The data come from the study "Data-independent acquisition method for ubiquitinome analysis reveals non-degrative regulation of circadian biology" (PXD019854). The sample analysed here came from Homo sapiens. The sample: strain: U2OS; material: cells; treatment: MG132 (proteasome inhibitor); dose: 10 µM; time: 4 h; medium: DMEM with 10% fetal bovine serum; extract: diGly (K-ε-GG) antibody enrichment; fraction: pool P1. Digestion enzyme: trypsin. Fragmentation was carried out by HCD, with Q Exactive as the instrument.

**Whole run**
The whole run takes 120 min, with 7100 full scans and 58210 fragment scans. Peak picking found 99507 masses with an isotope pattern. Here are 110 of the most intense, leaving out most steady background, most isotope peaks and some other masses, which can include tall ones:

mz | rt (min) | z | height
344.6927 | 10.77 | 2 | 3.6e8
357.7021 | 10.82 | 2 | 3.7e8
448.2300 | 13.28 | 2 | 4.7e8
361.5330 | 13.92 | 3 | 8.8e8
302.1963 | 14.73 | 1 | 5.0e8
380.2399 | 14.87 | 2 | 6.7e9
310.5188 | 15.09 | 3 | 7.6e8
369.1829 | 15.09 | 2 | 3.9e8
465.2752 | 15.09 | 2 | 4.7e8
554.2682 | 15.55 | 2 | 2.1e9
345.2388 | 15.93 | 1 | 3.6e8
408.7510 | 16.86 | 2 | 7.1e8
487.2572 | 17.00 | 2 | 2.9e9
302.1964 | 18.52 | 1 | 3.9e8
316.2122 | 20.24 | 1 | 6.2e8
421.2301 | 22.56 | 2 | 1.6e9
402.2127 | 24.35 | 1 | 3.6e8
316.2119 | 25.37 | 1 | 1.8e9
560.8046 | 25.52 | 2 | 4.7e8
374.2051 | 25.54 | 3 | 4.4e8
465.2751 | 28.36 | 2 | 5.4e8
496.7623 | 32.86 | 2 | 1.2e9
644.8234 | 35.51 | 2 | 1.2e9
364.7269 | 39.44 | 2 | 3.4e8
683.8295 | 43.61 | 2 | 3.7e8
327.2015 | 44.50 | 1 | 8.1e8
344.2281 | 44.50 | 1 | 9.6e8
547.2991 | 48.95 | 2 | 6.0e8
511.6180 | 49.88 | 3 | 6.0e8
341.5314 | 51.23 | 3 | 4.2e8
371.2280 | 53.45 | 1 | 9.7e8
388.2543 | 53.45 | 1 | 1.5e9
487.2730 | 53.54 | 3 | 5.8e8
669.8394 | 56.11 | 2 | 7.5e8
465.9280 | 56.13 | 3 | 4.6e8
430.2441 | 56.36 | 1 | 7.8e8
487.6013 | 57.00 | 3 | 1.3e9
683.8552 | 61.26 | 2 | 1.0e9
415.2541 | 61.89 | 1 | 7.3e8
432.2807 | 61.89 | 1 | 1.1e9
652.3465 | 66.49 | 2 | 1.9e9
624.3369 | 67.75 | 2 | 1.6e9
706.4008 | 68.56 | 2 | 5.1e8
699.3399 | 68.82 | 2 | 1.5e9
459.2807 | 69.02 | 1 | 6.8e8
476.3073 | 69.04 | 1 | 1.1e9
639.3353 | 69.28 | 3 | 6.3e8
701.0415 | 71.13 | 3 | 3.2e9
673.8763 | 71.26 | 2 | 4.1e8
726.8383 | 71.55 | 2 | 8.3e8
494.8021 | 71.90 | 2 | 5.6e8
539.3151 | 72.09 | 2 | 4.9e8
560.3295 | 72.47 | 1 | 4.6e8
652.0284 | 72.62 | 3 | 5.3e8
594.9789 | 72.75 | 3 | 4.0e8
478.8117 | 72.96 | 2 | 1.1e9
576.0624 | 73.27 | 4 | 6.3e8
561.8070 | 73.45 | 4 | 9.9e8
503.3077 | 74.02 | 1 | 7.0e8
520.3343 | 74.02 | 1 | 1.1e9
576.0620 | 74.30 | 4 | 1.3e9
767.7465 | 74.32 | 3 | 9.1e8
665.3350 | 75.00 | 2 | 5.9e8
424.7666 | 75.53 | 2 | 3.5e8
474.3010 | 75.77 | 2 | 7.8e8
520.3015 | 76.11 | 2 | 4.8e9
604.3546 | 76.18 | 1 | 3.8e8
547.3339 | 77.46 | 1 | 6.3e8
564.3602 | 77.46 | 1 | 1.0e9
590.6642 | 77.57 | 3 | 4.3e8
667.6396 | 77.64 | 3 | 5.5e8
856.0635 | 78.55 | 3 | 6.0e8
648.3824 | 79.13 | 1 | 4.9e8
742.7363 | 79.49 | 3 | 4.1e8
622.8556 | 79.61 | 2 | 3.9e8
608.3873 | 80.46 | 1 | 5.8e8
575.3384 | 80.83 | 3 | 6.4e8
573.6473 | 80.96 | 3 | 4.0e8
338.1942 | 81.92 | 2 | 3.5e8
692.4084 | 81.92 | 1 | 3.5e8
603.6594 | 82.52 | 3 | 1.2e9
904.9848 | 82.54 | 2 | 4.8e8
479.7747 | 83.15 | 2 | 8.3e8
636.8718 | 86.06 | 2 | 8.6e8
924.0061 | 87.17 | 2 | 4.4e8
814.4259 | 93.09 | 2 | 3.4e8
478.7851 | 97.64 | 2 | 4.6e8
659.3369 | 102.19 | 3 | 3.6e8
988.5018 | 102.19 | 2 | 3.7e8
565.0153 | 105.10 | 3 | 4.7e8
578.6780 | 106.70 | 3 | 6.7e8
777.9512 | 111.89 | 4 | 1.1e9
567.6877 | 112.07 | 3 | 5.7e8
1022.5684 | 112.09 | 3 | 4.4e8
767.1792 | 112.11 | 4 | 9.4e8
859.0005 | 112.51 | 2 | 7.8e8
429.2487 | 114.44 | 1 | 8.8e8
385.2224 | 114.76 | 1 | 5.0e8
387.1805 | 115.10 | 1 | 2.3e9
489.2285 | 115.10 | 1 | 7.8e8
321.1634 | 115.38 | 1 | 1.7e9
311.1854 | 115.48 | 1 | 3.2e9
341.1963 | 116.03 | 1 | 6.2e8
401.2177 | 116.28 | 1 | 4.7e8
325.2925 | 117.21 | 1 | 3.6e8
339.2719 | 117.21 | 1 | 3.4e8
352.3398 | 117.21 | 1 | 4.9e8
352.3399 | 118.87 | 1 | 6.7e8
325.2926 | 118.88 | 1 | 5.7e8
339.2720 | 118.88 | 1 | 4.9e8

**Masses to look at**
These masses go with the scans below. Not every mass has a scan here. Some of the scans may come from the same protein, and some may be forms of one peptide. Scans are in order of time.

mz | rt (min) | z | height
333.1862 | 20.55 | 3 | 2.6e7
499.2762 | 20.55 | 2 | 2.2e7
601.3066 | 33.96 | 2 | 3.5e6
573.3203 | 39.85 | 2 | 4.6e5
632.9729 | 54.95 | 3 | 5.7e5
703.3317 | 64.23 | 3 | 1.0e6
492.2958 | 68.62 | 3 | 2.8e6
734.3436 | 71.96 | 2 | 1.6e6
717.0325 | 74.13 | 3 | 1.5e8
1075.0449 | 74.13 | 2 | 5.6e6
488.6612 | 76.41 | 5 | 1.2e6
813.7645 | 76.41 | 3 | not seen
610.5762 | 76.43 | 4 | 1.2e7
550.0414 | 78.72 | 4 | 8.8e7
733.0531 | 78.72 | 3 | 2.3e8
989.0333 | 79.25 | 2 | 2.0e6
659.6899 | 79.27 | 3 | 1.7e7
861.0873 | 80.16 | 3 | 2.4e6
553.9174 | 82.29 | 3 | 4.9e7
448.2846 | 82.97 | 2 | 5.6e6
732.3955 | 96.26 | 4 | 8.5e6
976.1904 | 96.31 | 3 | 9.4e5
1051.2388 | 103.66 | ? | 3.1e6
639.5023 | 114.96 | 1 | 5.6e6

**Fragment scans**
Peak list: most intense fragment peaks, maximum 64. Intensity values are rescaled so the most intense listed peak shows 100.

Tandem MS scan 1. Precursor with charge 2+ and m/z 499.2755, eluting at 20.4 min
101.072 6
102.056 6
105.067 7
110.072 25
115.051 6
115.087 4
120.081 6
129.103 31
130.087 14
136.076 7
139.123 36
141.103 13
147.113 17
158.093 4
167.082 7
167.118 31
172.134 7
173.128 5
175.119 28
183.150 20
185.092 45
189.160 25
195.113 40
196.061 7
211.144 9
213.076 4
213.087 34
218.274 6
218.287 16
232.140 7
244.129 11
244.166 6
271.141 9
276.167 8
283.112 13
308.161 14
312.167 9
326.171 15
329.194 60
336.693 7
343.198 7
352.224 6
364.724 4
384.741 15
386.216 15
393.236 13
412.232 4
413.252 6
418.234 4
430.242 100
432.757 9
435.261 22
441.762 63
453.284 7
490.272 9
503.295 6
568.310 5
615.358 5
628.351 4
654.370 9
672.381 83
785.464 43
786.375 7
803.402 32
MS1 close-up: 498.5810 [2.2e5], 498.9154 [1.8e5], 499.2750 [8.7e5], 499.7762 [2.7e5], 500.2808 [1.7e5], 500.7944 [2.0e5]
Labelled peaks:
175.119,y1 +R
232.140,y2 +G
329.194,y3 +P
430.242,y4 +T
672.381,y5 +K(+114.04)
336.693,y5++
785.464,y6 +L
393.236,y6++
441.762,y7++ +P
213.087,b2 +DP
326.171,b3 +L
568.310,b4 +K(+114.04)
158.093,y1-NH3
312.167,y3-NH3
412.232,y4-H2O
654.370,y5-H2O
432.757,y7-H2O++
308.161,b3-H2O
185.092,a2
490.272,precursor-H2O++
183.150,internal PL-CO
211.144,internal PL
453.284,internal PLK(+114.04)
Hits:
#1 DPLK(+114.04)TPGR 99%

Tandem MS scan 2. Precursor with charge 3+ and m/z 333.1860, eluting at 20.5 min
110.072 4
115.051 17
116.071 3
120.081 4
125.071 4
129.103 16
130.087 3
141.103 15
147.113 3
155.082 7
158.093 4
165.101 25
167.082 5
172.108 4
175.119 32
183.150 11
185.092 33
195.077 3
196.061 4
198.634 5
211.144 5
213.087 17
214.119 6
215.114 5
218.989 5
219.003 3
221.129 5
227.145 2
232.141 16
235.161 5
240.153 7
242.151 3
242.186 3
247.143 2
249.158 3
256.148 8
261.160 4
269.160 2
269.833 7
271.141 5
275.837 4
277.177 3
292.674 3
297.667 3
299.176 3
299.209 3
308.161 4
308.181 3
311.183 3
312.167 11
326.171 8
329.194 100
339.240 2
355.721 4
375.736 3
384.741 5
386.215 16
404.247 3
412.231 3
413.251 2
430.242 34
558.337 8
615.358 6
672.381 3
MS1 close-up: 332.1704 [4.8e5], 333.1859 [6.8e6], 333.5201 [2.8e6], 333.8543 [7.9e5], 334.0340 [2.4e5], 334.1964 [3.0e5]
The same neutral mass as scan 1, in a different charge state and at about the same time. Shared peaks include scan 1's b2, b3, y1, y2, y3, y4 and y5.
Labelled peaks:
175.119,y1 +R
232.141,y2 +G
329.194,y3 +P
165.101,y3++
430.242,y4 +T
672.381,y5 +K(+114.04)
213.087,b2 +DP
326.171,b3 +L
158.093,y1-NH3
215.114,y2-NH3
311.183,y3-H2O
312.167,y3-NH3
412.231,y4-H2O
195.077,b2-H2O
308.161,b3-H2O
185.092,a2
155.082,internal PG
183.150,internal PL-CO
211.144,internal PL
Hits:
#1 DPLK(+114.04)TPGR 99%

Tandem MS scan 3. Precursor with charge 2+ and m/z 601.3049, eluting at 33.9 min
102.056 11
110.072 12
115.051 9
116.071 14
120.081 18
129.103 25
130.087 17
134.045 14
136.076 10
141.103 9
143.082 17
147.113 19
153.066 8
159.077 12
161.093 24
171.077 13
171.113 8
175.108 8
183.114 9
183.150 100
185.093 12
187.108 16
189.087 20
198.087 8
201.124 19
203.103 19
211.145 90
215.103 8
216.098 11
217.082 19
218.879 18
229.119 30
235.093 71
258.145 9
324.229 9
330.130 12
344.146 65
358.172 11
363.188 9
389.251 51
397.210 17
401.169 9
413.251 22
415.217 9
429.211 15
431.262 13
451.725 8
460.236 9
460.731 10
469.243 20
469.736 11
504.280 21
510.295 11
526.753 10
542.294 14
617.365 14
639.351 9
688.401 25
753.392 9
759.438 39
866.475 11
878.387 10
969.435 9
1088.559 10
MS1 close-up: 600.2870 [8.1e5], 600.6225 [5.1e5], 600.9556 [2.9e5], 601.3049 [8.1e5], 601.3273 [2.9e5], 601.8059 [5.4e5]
Labelled peaks:
134.045,y1 +D
235.093,y2 +T
878.387,y7
211.145,b2 +LP
324.229,b3 +L
510.295,b5 +GE
866.475,b7 +K(+114.04)N
217.082,y2-H2O
183.150,a2
397.210,internal PLGE
429.211,internal GEK(+114.04)
542.294,internal LGEK(+114.04)
639.351,internal PLGEK(+114.04)
753.392,internal PLGEK(+114.04)N
102.056,immonium E
Hits:
#1 LPLGEK(+114.04)NTTD 99%

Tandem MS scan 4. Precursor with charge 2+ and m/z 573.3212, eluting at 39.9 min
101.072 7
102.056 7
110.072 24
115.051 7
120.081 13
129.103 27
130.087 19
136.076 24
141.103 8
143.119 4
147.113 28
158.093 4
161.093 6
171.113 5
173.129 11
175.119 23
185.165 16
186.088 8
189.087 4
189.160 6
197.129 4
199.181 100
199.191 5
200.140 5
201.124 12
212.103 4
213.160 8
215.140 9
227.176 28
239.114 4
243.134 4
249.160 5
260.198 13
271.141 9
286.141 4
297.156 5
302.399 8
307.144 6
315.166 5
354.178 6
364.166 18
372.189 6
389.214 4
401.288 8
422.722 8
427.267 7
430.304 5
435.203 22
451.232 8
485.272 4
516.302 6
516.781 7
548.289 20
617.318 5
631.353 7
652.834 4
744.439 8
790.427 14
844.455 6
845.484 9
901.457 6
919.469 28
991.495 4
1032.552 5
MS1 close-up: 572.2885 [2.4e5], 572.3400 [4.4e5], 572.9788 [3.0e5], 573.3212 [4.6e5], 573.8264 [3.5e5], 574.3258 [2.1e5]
Labelled peaks:
147.113,y1 +K
307.144,y2 +C(+57.02)
364.166,y3 +G
435.203,y4 +A
548.289,y5 +L
790.427,y6 +K(+114.04)
919.469,y7 +E
1032.552,y8 +L
516.781,y8++
227.176,b2 +LL
129.103,y1-H2O
130.087,y1-NH3
901.457,y7-H2O
451.232,y7-H2O++
199.181,a2
215.140,internal LE-CO
243.134,internal LE
354.178,internal EK(+114.04)-H2O
372.189,internal EK(+114.04)
427.267,internal K(+114.04)LA
485.272,internal LEK(+114.04)
102.056,immonium E
Hits:
#1 LLEK(+114.04)LAGC(+57.02)K 99%

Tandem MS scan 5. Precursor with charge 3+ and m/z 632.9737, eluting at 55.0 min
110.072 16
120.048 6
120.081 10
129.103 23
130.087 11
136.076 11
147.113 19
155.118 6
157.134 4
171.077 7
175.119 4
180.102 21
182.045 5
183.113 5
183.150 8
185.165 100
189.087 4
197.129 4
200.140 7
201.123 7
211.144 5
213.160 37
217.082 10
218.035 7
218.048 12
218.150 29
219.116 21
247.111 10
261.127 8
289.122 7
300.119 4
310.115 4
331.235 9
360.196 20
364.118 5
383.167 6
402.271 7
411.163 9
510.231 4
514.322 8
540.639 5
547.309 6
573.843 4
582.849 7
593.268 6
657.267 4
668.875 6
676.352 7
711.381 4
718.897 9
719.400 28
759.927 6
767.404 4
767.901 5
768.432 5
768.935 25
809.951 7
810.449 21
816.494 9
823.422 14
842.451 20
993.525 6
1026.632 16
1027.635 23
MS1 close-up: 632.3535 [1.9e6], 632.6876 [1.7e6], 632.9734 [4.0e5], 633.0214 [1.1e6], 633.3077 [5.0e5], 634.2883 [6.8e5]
Labelled peaks:
147.113,y1 +K
218.150,y2 +A
331.235,y3 +I
547.309,y5 +DT
676.352,y6 +E
823.422,y7 +F
993.525,y9 +GI
767.404,y13++
217.082,b2 +TD
364.118,b3 +M(+15.99)
129.103,y1-H2O
130.087,y1-NH3
200.140,y2-H2O
201.123,y2-NH3
300.119,b3-CH4SO
189.087,a2
120.081,immonium F
767.901,y13++ iso1
Hits:
#1 TDM(+15.99)PSNK(+114.04)GIFEDTIAK 99%

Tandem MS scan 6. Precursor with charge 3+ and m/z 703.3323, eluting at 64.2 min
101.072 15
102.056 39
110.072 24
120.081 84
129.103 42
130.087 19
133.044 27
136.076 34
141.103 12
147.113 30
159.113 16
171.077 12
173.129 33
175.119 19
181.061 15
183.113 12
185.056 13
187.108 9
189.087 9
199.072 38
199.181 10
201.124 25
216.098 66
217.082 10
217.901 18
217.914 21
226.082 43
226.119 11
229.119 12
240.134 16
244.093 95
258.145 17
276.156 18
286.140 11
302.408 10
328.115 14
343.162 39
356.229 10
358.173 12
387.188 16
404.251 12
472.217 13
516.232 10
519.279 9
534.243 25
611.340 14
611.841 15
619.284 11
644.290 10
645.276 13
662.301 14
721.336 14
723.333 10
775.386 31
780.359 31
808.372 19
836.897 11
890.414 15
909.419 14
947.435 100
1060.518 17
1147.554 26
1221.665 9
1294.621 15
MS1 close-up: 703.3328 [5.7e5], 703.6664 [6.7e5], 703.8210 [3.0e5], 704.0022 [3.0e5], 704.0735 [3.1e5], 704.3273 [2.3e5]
Labelled peaks:
147.113,y1 +K
276.156,y2 +E
534.243,y4 +EE
662.301,y5 +Q
775.386,y6 +L
890.414,y7 +D
947.435,y8 +G
1060.518,y9 +I
1147.554,y10 +S
1294.621,y11 +F
244.093,b2 +NE
343.162,b3 +V
129.103,y1-H2O
130.087,y1-NH3
258.145,y2-H2O
387.188,y3-H2O
516.232,y4-H2O
644.290,y5-H2O
645.276,y5-NH3
226.082,b2-H2O
472.217,b7-H2O++
216.098,a2
173.129,internal SI-CO
183.113,internal SI-H2O
201.124,internal SI
229.119,internal EV
286.140,internal IGD
358.173,internal DK(+114.04)
619.284,internal NDK(+114.04)F
101.072,immonium Q
102.056,immonium E
120.081,immonium F
Hits:
#1 NEVNDK(+114.04)FSIGDLQEEEK 99%

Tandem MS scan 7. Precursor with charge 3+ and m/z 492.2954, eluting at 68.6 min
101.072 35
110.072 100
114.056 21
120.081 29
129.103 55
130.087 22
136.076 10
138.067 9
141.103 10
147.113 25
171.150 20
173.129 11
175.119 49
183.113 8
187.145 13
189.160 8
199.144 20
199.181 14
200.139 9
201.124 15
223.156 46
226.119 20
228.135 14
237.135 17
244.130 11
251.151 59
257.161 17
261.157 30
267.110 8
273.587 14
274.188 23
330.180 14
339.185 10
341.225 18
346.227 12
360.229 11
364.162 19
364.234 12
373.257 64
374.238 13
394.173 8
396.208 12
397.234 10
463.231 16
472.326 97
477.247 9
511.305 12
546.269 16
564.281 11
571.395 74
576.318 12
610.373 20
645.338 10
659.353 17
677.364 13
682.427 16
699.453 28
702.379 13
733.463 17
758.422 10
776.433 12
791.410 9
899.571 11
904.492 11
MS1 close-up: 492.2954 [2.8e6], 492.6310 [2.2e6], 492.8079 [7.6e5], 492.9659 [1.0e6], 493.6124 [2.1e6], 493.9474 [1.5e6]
Labelled peaks:
175.119,y1 +R
274.188,y2 +V
373.257,y3 +V
472.326,y4 +V
571.395,y5 +V
699.453,y6 +Q
899.571,y8 +TV
477.247,b4
576.318,b5 +V
677.364,b6 +T
339.185,b6++
776.433,b7 +V
904.492,b8 +Q
257.161,y2-NH3
682.427,y6-NH3
659.353,b6-H2O
330.180,b6-H2O++
758.422,b7-H2O
171.150,internal VV-CO
173.129,internal VT-CO
183.113,internal VT-H2O
199.144,internal VV
200.139,internal VQ-CO
201.124,internal VT
228.135,internal VQ
237.135,internal HV
267.110,internal EH
364.162,internal PEH
463.231,internal PEHV
564.281,internal PEHVT
101.072,immonium Q
110.072,immonium H
Hits:
#1 LPEHVTVQVVVVR 99%

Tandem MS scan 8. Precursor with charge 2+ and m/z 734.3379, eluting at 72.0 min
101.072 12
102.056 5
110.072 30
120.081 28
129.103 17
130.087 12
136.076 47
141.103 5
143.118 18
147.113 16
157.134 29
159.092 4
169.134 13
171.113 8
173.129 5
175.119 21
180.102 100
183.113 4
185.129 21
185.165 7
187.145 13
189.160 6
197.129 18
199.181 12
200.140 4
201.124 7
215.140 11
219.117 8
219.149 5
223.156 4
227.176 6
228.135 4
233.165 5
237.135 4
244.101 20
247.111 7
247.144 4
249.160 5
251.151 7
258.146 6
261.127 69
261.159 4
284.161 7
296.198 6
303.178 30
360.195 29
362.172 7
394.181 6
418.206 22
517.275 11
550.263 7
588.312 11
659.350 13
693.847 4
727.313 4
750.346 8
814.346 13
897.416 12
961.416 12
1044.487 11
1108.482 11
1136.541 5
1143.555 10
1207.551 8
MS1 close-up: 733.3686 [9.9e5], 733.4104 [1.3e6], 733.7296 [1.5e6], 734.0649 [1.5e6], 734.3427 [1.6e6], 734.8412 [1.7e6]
Labelled peaks:
147.113,y1 +K
727.313,y6
814.346,y7 +S
961.416,y8 +F
1108.482,y9 +F
1207.551,y10 +V
261.127,b2 +LM(+15.99)
360.195,b3 +V
129.103,y1-H2O
130.087,y1-NH3
750.346,y7-CH4SO
897.416,y8-CH4SO
1044.487,y9-CH4SO
1143.555,y10-CH4SO
197.129,b2-CH4SO
296.198,b3-CH4SO
394.181,internal M(+15.99)VF
120.081,immonium F
Hits:
#1 LM(+15.99)VFFSSC(+57.02)M(+15.99)SVK 99%

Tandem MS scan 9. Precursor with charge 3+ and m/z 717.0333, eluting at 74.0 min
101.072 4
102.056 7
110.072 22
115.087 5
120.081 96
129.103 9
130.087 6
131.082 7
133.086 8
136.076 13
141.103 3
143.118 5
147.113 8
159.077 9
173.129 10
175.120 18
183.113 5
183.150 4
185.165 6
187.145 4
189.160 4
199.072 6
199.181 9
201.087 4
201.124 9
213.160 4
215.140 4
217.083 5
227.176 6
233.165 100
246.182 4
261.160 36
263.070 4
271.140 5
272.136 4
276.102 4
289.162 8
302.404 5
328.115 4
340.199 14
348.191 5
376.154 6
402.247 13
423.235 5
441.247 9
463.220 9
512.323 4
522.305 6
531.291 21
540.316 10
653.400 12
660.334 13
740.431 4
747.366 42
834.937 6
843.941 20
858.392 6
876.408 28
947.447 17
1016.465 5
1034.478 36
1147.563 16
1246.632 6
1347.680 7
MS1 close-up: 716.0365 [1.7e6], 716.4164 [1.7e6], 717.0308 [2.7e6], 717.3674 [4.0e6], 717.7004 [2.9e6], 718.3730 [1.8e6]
Labelled peaks:
175.120,y1 +R
289.162,y2 +N
402.247,y3 +L
531.291,y4 +E
660.334,y5 +E
747.366,y6 +S
876.408,y7 +E
947.447,y8 +A
1034.478,y9 +S
1147.563,y10 +L
1246.632,y11 +V
1347.680,y12 +T
843.941,y14++ +PK(+114.04)
261.160,b2 +FL
348.191,b3 +S
463.220,b4 +D
272.136,y2-NH3
858.392,y7-H2O
1016.465,y9-H2O
834.937,y14-H2O++
233.165,a2
131.082,internal SA-CO
159.077,internal SA
173.129,internal LS-CO
183.113,internal LS-H2O
185.165,internal VL-CO
199.072,internal ES-H2O
201.087,internal AE
201.124,internal LS
213.160,internal VL
217.083,internal ES
340.199,internal PK(+114.04)
423.235,internal PK(+114.04)T-H2O
441.247,internal PK(+114.04)T
540.316,internal PK(+114.04)TV
653.400,internal PK(+114.04)TVL
740.431,internal PK(+114.04)TVLS
102.056,immonium E
120.081,immonium F
Hits:
#1 FLSDPK(+114.04)TVLSAESEELNR 99%

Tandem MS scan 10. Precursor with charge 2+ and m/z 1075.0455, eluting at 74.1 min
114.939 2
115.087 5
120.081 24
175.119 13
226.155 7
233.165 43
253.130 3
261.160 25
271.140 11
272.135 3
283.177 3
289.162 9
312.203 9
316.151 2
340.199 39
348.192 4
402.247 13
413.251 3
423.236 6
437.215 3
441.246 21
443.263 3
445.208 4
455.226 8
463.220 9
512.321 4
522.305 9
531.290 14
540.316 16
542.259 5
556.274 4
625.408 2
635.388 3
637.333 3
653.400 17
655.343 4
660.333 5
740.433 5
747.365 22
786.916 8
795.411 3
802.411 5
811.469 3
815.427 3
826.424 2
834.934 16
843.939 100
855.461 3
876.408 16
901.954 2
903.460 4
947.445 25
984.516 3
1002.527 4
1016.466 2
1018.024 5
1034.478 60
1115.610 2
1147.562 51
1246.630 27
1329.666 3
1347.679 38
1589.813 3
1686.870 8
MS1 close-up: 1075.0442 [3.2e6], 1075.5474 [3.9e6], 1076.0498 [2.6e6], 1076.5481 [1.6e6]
Same neutral mass as scan 9, at another charge and at about the same time. Shared peaks include scan 9's y6, y7, y8, y9, y10, y11, y12 and y14++.
Labelled peaks:
175.119,y1 +R
289.162,y2 +N
402.247,y3 +L
531.290,y4 +E
660.333,y5 +E
747.365,y6 +S
876.408,y7 +E
947.445,y8 +A
1034.478,y9 +S
1147.562,y10 +L
1246.630,y11 +V
1347.679,y12 +T
1589.813,y13 +K(+114.04)
795.411,y13++
1686.870,y14 +P
843.939,y14++
261.160,b2 +FL
348.192,b3 +S
463.220,b4 +D
802.411,b6 +PK(+114.04)
903.460,b7 +T
1002.527,b8 +V
1115.610,b9 +L
272.135,y2-NH3
1016.466,y9-H2O
1329.666,y12-H2O
834.934,y14-H2O++
445.208,b4-H2O
542.259,b5-H2O
984.516,b8-H2O
233.165,a2
312.203,internal PK(+114.04)-CO
316.151,internal LSD
340.199,internal PK(+114.04)
423.236,internal PK(+114.04)T-H2O
441.246,internal PK(+114.04)T
443.263,internal K(+114.04)TV
455.226,internal DPK(+114.04)
540.316,internal PK(+114.04)TV
556.274,internal DPK(+114.04)T
653.400,internal PK(+114.04)TVL
740.433,internal PK(+114.04)TVLS
120.081,immonium F
Hits:
#1 FLSDPK(+114.04)TVLSAESEELNR 99%

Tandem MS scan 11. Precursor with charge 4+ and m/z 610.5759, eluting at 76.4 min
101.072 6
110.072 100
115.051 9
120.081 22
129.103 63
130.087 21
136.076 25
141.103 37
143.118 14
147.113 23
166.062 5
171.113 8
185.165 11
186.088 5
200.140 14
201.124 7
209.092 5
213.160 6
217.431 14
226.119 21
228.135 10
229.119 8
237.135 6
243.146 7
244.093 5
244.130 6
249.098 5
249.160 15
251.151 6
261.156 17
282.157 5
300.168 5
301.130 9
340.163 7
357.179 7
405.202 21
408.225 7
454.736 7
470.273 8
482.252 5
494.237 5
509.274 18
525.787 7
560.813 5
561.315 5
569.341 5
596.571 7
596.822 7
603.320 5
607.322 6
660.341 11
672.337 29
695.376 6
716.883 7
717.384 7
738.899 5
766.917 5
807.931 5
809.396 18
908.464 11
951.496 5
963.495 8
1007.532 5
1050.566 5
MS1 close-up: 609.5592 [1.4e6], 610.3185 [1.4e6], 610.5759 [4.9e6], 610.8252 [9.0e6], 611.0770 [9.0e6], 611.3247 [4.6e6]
Labelled peaks:
147.113,y1 +K
261.156,y2 +N
408.225,y3 +F
509.274,y4 +T
672.337,y5 +Y
809.396,y6 +H
405.202,y6++
908.464,y7 +V
454.736,y7++
1007.532,y8 +V
560.813,y9++ +I
738.899,y12++ +IQD
470.273,b3 +K(+114.04)NL
569.341,b4 +V
963.495,b7 +EQH
482.252,b7++
660.341,b10++ +IQD
716.883,b11++ +I
129.103,y1-H2O
130.087,y1-NH3
243.146,y2-H2O
244.130,y2-NH3
340.163,b2-NH3
185.165,internal LV-CO
200.140,internal NL-CO
201.124,internal VE-CO
213.160,internal LV
228.135,internal NL
229.119,internal VE
237.135,internal VH
244.093,internal QD
251.151,internal HI
301.130,internal HY
357.179,internal VEQ
494.237,internal VEQH
101.072,immonium Q
110.072,immonium H
120.081,immonium F
136.076,immonium Y
561.315,y9++ iso1
717.384,b11++ iso1
Hits:
#1 K(+114.04)NLVEQHIQDIVVHYTFNK 99%

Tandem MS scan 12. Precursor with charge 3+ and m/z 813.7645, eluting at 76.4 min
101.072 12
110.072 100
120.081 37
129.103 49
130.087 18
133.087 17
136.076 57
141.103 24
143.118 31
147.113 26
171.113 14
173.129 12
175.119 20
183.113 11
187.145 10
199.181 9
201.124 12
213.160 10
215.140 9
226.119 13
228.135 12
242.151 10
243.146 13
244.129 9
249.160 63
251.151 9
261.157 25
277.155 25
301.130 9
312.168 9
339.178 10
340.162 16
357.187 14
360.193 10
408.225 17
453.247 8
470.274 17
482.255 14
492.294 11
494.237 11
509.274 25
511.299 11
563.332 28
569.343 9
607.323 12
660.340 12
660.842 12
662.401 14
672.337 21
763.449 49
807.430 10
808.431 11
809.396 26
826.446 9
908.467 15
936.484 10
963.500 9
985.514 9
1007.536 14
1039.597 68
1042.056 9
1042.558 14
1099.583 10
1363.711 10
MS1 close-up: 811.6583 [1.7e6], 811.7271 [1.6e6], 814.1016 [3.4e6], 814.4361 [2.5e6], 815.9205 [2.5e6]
Same neutral mass as scan 11, in a different charge state and at about the same time. Recurring here: scan 11's y1, y2, y3, y4, y5, y6, y7 and y8.
Labelled peaks:
147.113,y1 +K
261.157,y2 +N
408.225,y3 +F
509.274,y4 +T
672.337,y5 +Y
809.396,y6 +H
908.467,y7 +V
1007.536,y8 +V
1363.711,y11 +QDI
807.430,y13++ +HI
985.514,y16++ +VEQ
1042.056,y17++ +L
357.187,b2 +K(+114.04)N
470.274,b3 +L
569.343,b4 +V
826.446,b6 +EQ
963.500,b7 +H
482.255,b7++
660.340,b10++ +IQD
129.103,y1-H2O
130.087,y1-NH3
243.146,y2-H2O
244.129,y2-NH3
339.178,b2-H2O
340.162,b2-NH3
453.247,b3-NH3
808.431,b6-H2O
213.160,internal LV
228.135,internal NL
242.151,internal IQ
251.151,internal HI
301.130,internal HY
494.237,internal VEQH
101.072,immonium Q
110.072,immonium H
120.081,immonium F
136.076,immonium Y
660.842,b10++ iso1
1042.558,y17++ iso1
Hits:
#1 K(+114.04)NLVEQHIQDIVVHYTFNK 99%

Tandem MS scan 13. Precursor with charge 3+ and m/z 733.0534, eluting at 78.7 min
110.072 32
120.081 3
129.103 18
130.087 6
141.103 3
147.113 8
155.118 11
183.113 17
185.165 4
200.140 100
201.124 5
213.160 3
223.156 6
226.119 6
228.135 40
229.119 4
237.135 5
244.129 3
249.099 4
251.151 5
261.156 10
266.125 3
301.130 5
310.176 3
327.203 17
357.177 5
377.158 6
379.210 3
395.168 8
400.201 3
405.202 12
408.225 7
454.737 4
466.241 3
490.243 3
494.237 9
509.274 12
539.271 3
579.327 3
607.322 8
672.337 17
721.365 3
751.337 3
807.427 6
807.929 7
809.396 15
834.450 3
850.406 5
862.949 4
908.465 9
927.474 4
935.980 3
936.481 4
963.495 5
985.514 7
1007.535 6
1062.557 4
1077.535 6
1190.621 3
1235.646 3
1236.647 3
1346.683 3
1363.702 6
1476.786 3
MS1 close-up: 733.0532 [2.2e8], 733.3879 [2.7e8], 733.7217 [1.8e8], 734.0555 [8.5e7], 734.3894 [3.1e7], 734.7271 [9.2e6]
Relative to scan 12, the neutral mass is about 242.13 Da lighter. Shared peaks include scan 12's y4, y5, y6, y7, y8, y11, y13++ and y16++. Shifted by that mass, divided by the ion's charge: that scan's b3 to 228.135 (b2 here), b4 to 327.203 (b3 here), b7 to 721.365 (b6 here), b10++ to 539.271 (b9++ here).
Labelled peaks:
147.113,y1 +K
261.156,y2 +N
408.225,y3 +F
509.274,y4 +T
672.337,y5 +Y
809.396,y6 +H
405.202,y6++
908.465,y7 +V
454.737,y7++
1007.535,y8 +V
1235.646,y10 +DI
1363.702,y11 +Q
1476.786,y12 +I
807.427,y13++ +H
935.980,y15++ +EQ
985.514,y16++ +V
228.135,b2 +NL
327.203,b3 +V
721.365,b6 +EQH
834.450,b7 +I
1077.535,b9 +QD
539.271,b9++
1190.621,b10 +I
129.103,y1-H2O
130.087,y1-NH3
244.129,y2-NH3
1346.683,y11-NH3
862.949,y14-NH3++
927.474,y15-NH3++
310.176,b3-NH3
200.140,a2
185.165,internal LV-CO
201.124,internal VE-CO
213.160,internal LV
223.156,internal HI-CO
229.119,internal VE
237.135,internal VH
251.151,internal HI
266.125,internal QH
301.130,internal HY
357.177,internal VEQ
377.158,internal EQH-H2O
379.210,internal QHI
395.168,internal EQH
400.201,internal VHY
494.237,internal VEQH
110.072,immonium H
120.081,immonium F
807.929,y13++ iso1
936.481,y15++ iso1
1236.647,y10 iso1
Hits:
#1 NLVEQHIQDIVVHYTFNK 99%

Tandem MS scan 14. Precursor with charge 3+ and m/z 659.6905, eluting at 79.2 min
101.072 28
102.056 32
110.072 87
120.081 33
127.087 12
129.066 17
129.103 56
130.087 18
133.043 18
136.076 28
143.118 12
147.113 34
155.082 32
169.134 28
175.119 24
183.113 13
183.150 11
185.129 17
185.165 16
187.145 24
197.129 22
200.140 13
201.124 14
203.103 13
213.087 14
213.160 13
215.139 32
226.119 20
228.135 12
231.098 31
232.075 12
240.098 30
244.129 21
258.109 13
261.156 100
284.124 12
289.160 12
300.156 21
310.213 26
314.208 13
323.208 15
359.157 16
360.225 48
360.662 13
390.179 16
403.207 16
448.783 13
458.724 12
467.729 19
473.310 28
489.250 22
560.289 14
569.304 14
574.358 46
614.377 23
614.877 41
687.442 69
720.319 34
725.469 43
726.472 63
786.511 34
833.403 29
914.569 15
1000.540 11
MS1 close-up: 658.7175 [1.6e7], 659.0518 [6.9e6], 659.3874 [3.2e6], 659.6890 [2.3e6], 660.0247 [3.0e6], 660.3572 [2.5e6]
Labelled peaks:
147.113,y1 +K
261.156,y2 +N
360.225,y3 +V
473.310,y4 +L
574.358,y5 +T
687.442,y6 +L
786.511,y7 +V
914.569,y8 +Q
390.179,b2 +M(+15.99)K(+114.04)
489.250,b3 +V
560.289,b4 +A
720.319,b5 +C(+57.02)
360.662,b5++
833.403,b6 +I
467.729,b7++ +T
129.103,y1-H2O
130.087,y1-NH3
244.129,y2-NH3
448.783,y8-H2O++
458.724,b7-H2O++
314.208,internal VLT
359.157,internal TEQ
101.072,immonium Q
102.056,immonium E
133.043,immonium C(cam)
Hits:
#1 M(+15.99)K(+114.04)VAC(+57.02)ITEQVLTLVNK 99%

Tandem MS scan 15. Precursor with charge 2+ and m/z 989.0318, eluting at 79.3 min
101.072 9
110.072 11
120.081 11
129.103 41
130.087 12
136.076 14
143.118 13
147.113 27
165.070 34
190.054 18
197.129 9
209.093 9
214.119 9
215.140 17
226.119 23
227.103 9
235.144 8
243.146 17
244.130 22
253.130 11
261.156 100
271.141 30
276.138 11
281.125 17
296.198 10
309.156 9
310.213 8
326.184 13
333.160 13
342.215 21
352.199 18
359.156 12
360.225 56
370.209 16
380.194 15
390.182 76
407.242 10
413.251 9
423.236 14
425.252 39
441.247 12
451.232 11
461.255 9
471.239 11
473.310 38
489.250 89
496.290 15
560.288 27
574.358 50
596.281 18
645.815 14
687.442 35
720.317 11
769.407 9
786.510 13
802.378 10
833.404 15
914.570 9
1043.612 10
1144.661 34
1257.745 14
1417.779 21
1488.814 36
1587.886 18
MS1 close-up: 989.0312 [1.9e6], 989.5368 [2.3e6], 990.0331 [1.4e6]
Same neutral mass as scan 14, in a different charge state and at about the same time. Recurring here: that scan's y1, y2, y3, y4, y5, y6, y7 and y8.
Labelled peaks:
147.113,y1 +K
261.156,y2 +N
360.225,y3 +V
473.310,y4 +L
574.358,y5 +T
687.442,y6 +L
786.510,y7 +V
914.570,y8 +Q
1043.612,y9 +E
1144.661,y10 +T
1257.745,y11 +I
1417.779,y12 +C(+57.02)
1488.814,y13 +A
1587.886,y14 +V
390.182,b2 +M(+15.99)K(+114.04)
489.250,b3 +V
560.288,b4 +A
720.317,b5 +C(+57.02)
833.404,b6 +I
596.281,b9++ +TEQ
645.815,b10++ +V
129.103,y1-H2O
130.087,y1-NH3
243.146,y2-H2O
244.130,y2-NH3
342.215,y3-H2O
326.184,b2-CH4SO
425.252,b3-CH4SO
471.239,b3-H2O
496.290,b4-CH4SO
769.407,b6-CH4SO
461.255,a3
197.129,internal IT-H2O
214.119,internal VN
215.140,internal IT
359.156,internal TEQ
413.251,internal K(+114.04)VA
101.072,immonium Q
Hits:
#1 M(+15.99)K(+114.04)VAC(+57.02)ITEQVLTLVNK 99%

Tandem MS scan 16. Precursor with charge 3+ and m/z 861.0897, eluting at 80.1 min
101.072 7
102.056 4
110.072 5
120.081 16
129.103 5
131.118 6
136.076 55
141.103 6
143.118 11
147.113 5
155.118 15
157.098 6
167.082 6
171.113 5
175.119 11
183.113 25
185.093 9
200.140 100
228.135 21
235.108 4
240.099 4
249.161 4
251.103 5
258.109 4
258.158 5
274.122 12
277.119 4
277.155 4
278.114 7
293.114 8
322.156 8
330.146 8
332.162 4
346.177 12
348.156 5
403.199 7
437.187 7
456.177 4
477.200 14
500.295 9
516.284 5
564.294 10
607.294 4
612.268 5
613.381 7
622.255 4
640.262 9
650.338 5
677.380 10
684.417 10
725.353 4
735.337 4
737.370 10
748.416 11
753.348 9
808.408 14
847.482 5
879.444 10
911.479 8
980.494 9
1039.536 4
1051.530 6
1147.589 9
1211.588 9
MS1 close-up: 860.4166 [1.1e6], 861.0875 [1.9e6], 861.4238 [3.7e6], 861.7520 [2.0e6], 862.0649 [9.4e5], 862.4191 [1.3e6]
Labelled peaks:
175.119,y1 +R
322.156,y2 +M(+15.99)
564.294,y3 +K(+114.04)
677.380,y4 +L
748.416,y5 +A
911.479,y6 +Y
1039.536,y7 +Q
1211.588,y9 +GD
228.135,b2 +NL
258.158,y2-CH4SO
500.295,y3-CH4SO
613.381,y4-CH4SO
684.417,y5-CH4SO
847.482,y6-CH4SO
1147.589,y9-CH4SO
200.140,a2
330.146,internal PSY-H2O
348.156,internal PSY
456.177,internal YEY
477.200,internal PSYE
640.262,internal PSYEY
753.348,internal PSYEYL
101.072,immonium Q
102.056,immonium E
136.076,immonium Y
Hits:
#1 NLPSYEYLYNLGDQYALK(+114.04)M(+15.99)R 90%

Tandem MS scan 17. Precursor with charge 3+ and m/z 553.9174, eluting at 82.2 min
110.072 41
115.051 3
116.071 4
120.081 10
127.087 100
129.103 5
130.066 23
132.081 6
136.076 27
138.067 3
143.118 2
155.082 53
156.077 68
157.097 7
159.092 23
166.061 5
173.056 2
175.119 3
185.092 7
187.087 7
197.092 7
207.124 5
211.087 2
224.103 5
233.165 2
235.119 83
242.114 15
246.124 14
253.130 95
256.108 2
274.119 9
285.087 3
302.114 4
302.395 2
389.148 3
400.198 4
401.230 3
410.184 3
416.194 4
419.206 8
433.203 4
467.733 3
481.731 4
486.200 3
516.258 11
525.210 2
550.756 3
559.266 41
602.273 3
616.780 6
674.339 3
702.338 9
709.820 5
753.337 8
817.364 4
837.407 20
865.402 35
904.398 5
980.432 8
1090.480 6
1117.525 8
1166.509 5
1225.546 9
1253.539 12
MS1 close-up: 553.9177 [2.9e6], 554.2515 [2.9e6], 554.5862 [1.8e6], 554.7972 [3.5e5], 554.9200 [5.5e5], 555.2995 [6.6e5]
Labelled peaks: none
Hits: not identified

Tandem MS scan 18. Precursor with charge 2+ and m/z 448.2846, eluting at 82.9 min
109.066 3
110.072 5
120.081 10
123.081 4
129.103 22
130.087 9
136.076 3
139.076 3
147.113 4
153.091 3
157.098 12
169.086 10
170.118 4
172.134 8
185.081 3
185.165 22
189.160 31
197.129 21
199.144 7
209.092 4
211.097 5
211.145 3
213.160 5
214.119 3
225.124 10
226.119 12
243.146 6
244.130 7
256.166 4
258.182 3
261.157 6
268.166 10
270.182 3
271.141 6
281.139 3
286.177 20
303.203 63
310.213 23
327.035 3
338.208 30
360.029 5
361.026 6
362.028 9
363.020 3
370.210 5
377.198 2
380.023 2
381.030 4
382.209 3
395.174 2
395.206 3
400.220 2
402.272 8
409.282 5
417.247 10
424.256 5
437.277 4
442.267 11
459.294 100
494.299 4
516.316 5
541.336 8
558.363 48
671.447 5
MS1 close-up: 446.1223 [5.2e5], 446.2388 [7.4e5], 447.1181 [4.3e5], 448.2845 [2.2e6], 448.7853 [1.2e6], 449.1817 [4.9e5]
Labelled peaks: none
Hits: unidentified

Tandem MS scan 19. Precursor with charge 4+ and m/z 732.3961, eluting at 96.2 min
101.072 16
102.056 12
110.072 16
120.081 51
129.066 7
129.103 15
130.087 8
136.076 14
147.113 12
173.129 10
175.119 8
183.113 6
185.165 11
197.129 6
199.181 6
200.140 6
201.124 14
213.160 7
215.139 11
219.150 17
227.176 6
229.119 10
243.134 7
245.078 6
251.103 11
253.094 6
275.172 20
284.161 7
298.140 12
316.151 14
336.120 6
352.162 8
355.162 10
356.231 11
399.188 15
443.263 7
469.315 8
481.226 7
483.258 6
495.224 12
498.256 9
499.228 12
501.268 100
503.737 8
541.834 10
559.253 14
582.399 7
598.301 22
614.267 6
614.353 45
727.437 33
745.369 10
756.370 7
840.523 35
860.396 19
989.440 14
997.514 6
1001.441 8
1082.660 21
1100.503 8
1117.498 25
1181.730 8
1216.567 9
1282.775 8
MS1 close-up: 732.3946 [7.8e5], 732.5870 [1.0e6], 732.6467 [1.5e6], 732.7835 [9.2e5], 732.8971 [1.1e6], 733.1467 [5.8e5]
Labelled peaks:
147.113,y1 +K
275.172,y3 +GA
501.268,y5 +PE
614.353,y6 +L
727.437,y7 +I
840.523,y8 +I
1082.660,y9 +K(+114.04)
541.834,y9++
1181.730,y10 +V
1282.775,y11 +T
499.228,b4
598.301,b5 +V
745.369,b6 +F
860.396,b7 +D
989.440,b8 +E
495.224,b8++
1117.498,b9 +Q
559.253,b9++
1216.567,b10 +V
129.103,y1-H2O
130.087,y1-NH3
200.140,y2-H2O
201.124,y2-NH3
483.258,y5-H2O
481.226,b4-H2O
219.150,a2
129.066,internal GA
185.165,internal VI-CO
197.129,internal LT-H2O
199.181,internal II-CO
213.160,internal VI
215.139,internal LT
227.176,internal II
229.119,internal ID
245.078,internal DE
253.094,internal DH
298.140,internal IDS-H2O
316.151,internal IDS
352.162,internal VDH
355.162,internal PEGA
356.231,internal K(+114.04)I
443.263,internal TVK(+114.04)
469.315,internal K(+114.04)II
582.399,internal K(+114.04)IIL
101.072,immonium Q
102.056,immonium E
110.072,immonium H
120.081,immonium F
Hits:
#1 FVDHVFDEQVIDSLTVK(+114.04)IILPEGAK 99%

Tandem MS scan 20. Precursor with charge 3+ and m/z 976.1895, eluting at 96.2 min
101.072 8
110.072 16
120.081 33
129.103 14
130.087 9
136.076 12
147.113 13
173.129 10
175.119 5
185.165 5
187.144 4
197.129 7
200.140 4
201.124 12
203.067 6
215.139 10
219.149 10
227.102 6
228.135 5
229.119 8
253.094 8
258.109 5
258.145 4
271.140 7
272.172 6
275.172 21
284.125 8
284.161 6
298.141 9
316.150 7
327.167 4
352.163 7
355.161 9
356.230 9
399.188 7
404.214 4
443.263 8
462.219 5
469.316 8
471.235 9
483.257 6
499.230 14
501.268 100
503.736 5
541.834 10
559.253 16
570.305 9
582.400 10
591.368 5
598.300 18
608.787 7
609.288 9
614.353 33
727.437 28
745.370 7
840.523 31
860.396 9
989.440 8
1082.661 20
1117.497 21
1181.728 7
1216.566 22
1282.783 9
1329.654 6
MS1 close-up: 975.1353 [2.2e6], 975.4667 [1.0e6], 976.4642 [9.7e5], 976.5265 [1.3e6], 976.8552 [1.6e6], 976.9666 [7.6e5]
Same neutral mass as scan 19, at another charge and at about the same time. Shared peaks include scan 19's y5, y6, y7, y8, y9, y9++, y10 and y11.
Labelled peaks:
147.113,y1 +K
275.172,y3 +GA
404.214,y4 +E
501.268,y5 +P
614.353,y6 +L
727.437,y7 +I
840.523,y8 +I
1082.661,y9 +K(+114.04)
541.834,y9++
1181.728,y10 +V
591.368,y10++
1282.783,y11 +T
499.230,b4
598.300,b5 +V
745.370,b6 +F
860.396,b7 +D
989.440,b8 +E
1117.497,b9 +Q
559.253,b9++
1216.566,b10 +V
608.787,b10++
1329.654,b11 +I
129.103,y1-H2O
130.087,y1-NH3
200.140,y2-H2O
201.124,y2-NH3
258.145,y3-NH3
483.257,y5-H2O
219.149,a2
471.235,a4
570.305,a5
187.144,internal LT-CO
197.129,internal LT-H2O
203.067,internal DS
215.139,internal LT
227.102,internal PE
228.135,internal QV
229.119,internal ID
253.094,internal DH
258.109,internal EQ
284.125,internal PEG
298.141,internal IDS-H2O
316.150,internal IDS
352.163,internal VDH
355.161,internal PEGA
356.230,internal K(+114.04)I
443.263,internal TVK(+114.04)
469.316,internal K(+114.04)II
582.400,internal K(+114.04)IIL
101.072,immonium Q
110.072,immonium H
120.081,immonium F
609.288,b10++ iso1
Hits:
#1 FVDHVFDEQVIDSLTVK(+114.04)IILPEGAK 99%

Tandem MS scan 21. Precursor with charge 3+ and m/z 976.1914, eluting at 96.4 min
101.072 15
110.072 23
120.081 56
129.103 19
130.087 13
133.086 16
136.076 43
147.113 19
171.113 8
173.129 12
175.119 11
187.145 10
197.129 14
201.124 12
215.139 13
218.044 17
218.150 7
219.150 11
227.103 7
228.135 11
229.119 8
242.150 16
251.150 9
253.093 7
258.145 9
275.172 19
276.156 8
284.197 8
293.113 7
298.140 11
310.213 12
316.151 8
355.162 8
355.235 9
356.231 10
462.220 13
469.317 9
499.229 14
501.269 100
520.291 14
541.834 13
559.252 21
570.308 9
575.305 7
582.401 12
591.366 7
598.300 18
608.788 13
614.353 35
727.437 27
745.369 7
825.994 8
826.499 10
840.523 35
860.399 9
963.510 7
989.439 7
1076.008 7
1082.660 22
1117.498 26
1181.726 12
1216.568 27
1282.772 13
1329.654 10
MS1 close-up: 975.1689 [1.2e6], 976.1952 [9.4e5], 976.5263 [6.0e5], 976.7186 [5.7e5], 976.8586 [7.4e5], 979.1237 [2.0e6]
The same neutral mass as scan 19, in a different charge state and at about the same time. Shared peaks include that scan's y5, y6, y7, y8, y9, y9++, y10 and y11.
Labelled peaks:
147.113,y1 +K
218.150,y2 +A
275.172,y3 +G
501.269,y5 +PE
614.353,y6 +L
727.437,y7 +I
840.523,y8 +I
1082.660,y9 +K(+114.04)
541.834,y9++
1181.726,y10 +V
591.366,y10++
1282.772,y11 +T
499.229,b4
598.300,b5 +V
745.369,b6 +F
860.399,b7 +D
989.439,b8 +E
1117.498,b9 +Q
559.252,b9++
1216.568,b10 +V
608.788,b10++
1329.654,b11 +I
129.103,y1-H2O
130.087,y1-NH3
201.124,y2-NH3
258.145,y3-NH3
219.150,a2
570.308,a5
187.145,internal LT-CO
197.129,internal LT-H2O
215.139,internal LT
227.103,internal PE
228.135,internal QV
229.119,internal ID
253.093,internal DH
298.140,internal IDS-H2O
316.151,internal IDS
355.162,internal PEGA
356.231,internal K(+114.04)I
469.317,internal K(+114.04)II
582.401,internal K(+114.04)IIL
101.072,immonium Q
110.072,immonium H
120.081,immonium F
Hits:
#1 FVDHVFDEQVIDSLTVK(+114.04)IILPEGAK 99%

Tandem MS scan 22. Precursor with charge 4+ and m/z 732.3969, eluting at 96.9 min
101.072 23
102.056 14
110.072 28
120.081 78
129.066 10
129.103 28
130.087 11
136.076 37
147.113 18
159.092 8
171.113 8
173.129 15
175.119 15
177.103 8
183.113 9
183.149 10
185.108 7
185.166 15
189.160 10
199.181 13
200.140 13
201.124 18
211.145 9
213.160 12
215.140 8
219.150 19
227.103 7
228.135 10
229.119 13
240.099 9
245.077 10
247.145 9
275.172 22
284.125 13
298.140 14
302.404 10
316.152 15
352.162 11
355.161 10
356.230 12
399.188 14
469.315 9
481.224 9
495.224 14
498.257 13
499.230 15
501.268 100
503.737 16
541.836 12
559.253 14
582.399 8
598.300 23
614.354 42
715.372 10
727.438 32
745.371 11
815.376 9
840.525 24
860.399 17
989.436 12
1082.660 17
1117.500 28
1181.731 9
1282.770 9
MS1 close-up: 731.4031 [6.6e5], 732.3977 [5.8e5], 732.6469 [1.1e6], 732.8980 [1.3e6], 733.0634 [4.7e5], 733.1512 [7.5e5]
The same precursor as scan 19. Recurring here: that scan's y5, y6, y7, y8, y9, y9++, y10 and y11.
Labelled peaks:
147.113,y1 +K
275.172,y3 +GA
501.268,y5 +PE
614.354,y6 +L
727.438,y7 +I
840.525,y8 +I
1082.660,y9 +K(+114.04)
541.836,y9++
1181.731,y10 +V
1282.770,y11 +T
247.145,b2 +FV
499.230,b4 +DH
598.300,b5 +V
745.371,b6 +F
860.399,b7 +D
989.436,b8 +E
495.224,b8++
1117.500,b9 +Q
559.253,b9++
129.103,y1-H2O
130.087,y1-NH3
200.140,y2-H2O
201.124,y2-NH3
481.224,b4-H2O
219.150,a2
129.066,internal GA
183.149,internal LP-CO
185.166,internal VI-CO
211.145,internal LP
213.160,internal VI
215.140,internal LT
227.103,internal PE
228.135,internal QV
229.119,internal ID
245.077,internal DE
284.125,internal PEG
298.140,internal IDS-H2O
316.152,internal IDS
352.162,internal VDH
355.161,internal PEGA
356.230,internal K(+114.04)I
469.315,internal K(+114.04)II
582.399,internal K(+114.04)IIL
101.072,immonium Q
102.056,immonium E
110.072,immonium H
120.081,immonium F
Hits:
#1 FVDHVFDEQVIDSLTVK(+114.04)IILPEGAK 99%

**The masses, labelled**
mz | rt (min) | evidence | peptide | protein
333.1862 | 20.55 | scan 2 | DPLK(+114.04)TPGR | AAAS
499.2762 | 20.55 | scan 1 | DPLK(+114.04)TPGR | AAAS
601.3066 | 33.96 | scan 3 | LPLGEK(+114.04)NTTD | YTHDC2
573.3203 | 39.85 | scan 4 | LLEK(+114.04)LAGC(+57.02)K | PARVB
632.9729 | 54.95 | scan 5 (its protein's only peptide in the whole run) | TDM(+15.99)PSNK(+114.04)GIFEDTIAK | ZDBF2 (rests on one peptide)
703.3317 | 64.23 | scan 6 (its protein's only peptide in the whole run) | NEVNDK(+114.04)FSIGDLQEEEK | MBIP (rests on one peptide)
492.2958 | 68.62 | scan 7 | LPEHVTVQVVVVR | PARVB
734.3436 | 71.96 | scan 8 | LM(+15.99)VFFSSC(+57.02)M(+15.99)SVK | DDX18
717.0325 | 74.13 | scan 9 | FLSDPK(+114.04)TVLSAESEELNR | MED23
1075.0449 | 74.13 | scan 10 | FLSDPK(+114.04)TVLSAESEELNR | MED23
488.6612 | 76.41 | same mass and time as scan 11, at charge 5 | K(+114.04)NLVEQHIQDIVVHYTFNK | RPN1
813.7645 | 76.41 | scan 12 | K(+114.04)NLVEQHIQDIVVHYTFNK | RPN1
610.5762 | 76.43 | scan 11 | K(+114.04)NLVEQHIQDIVVHYTFNK | RPN1
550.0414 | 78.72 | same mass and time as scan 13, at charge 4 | NLVEQHIQDIVVHYTFNK | RPN1
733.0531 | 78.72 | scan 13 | NLVEQHIQDIVVHYTFNK | RPN1
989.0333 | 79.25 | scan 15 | M(+15.99)K(+114.04)VAC(+57.02)ITEQVLTLVNK | RPN1
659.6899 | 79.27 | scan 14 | M(+15.99)K(+114.04)VAC(+57.02)ITEQVLTLVNK | RPN1
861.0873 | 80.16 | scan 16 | NLPSYEYLYNLGDQYALK(+114.04)M(+15.99)R | RPN1
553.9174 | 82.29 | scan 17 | unknown | -
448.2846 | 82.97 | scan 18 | unknown | -
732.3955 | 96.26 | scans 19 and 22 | FVDHVFDEQVIDSLTVK(+114.04)IILPEGAK | RPN1
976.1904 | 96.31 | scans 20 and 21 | FVDHVFDEQVIDSLTVK(+114.04)IILPEGAK | RPN1
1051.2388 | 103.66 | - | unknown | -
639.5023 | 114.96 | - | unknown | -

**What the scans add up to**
- Scans 4 and 7: 2 peptides of Beta-parvin (PARVB, Q9HBI1). These scans cover residues 124-132 and 199-211 of its 364 residues.
- Scans 11, 12, 13, 14, 15, 16, 19, 20, 21 and 22: 5 peptides of Dolichyl-diphosphooligosaccharide--protein glycosyltransferase subunit 1 (RPN1, P04843). These scans cover residues 335-379, 414-432 and 473-488 of its 607 residues.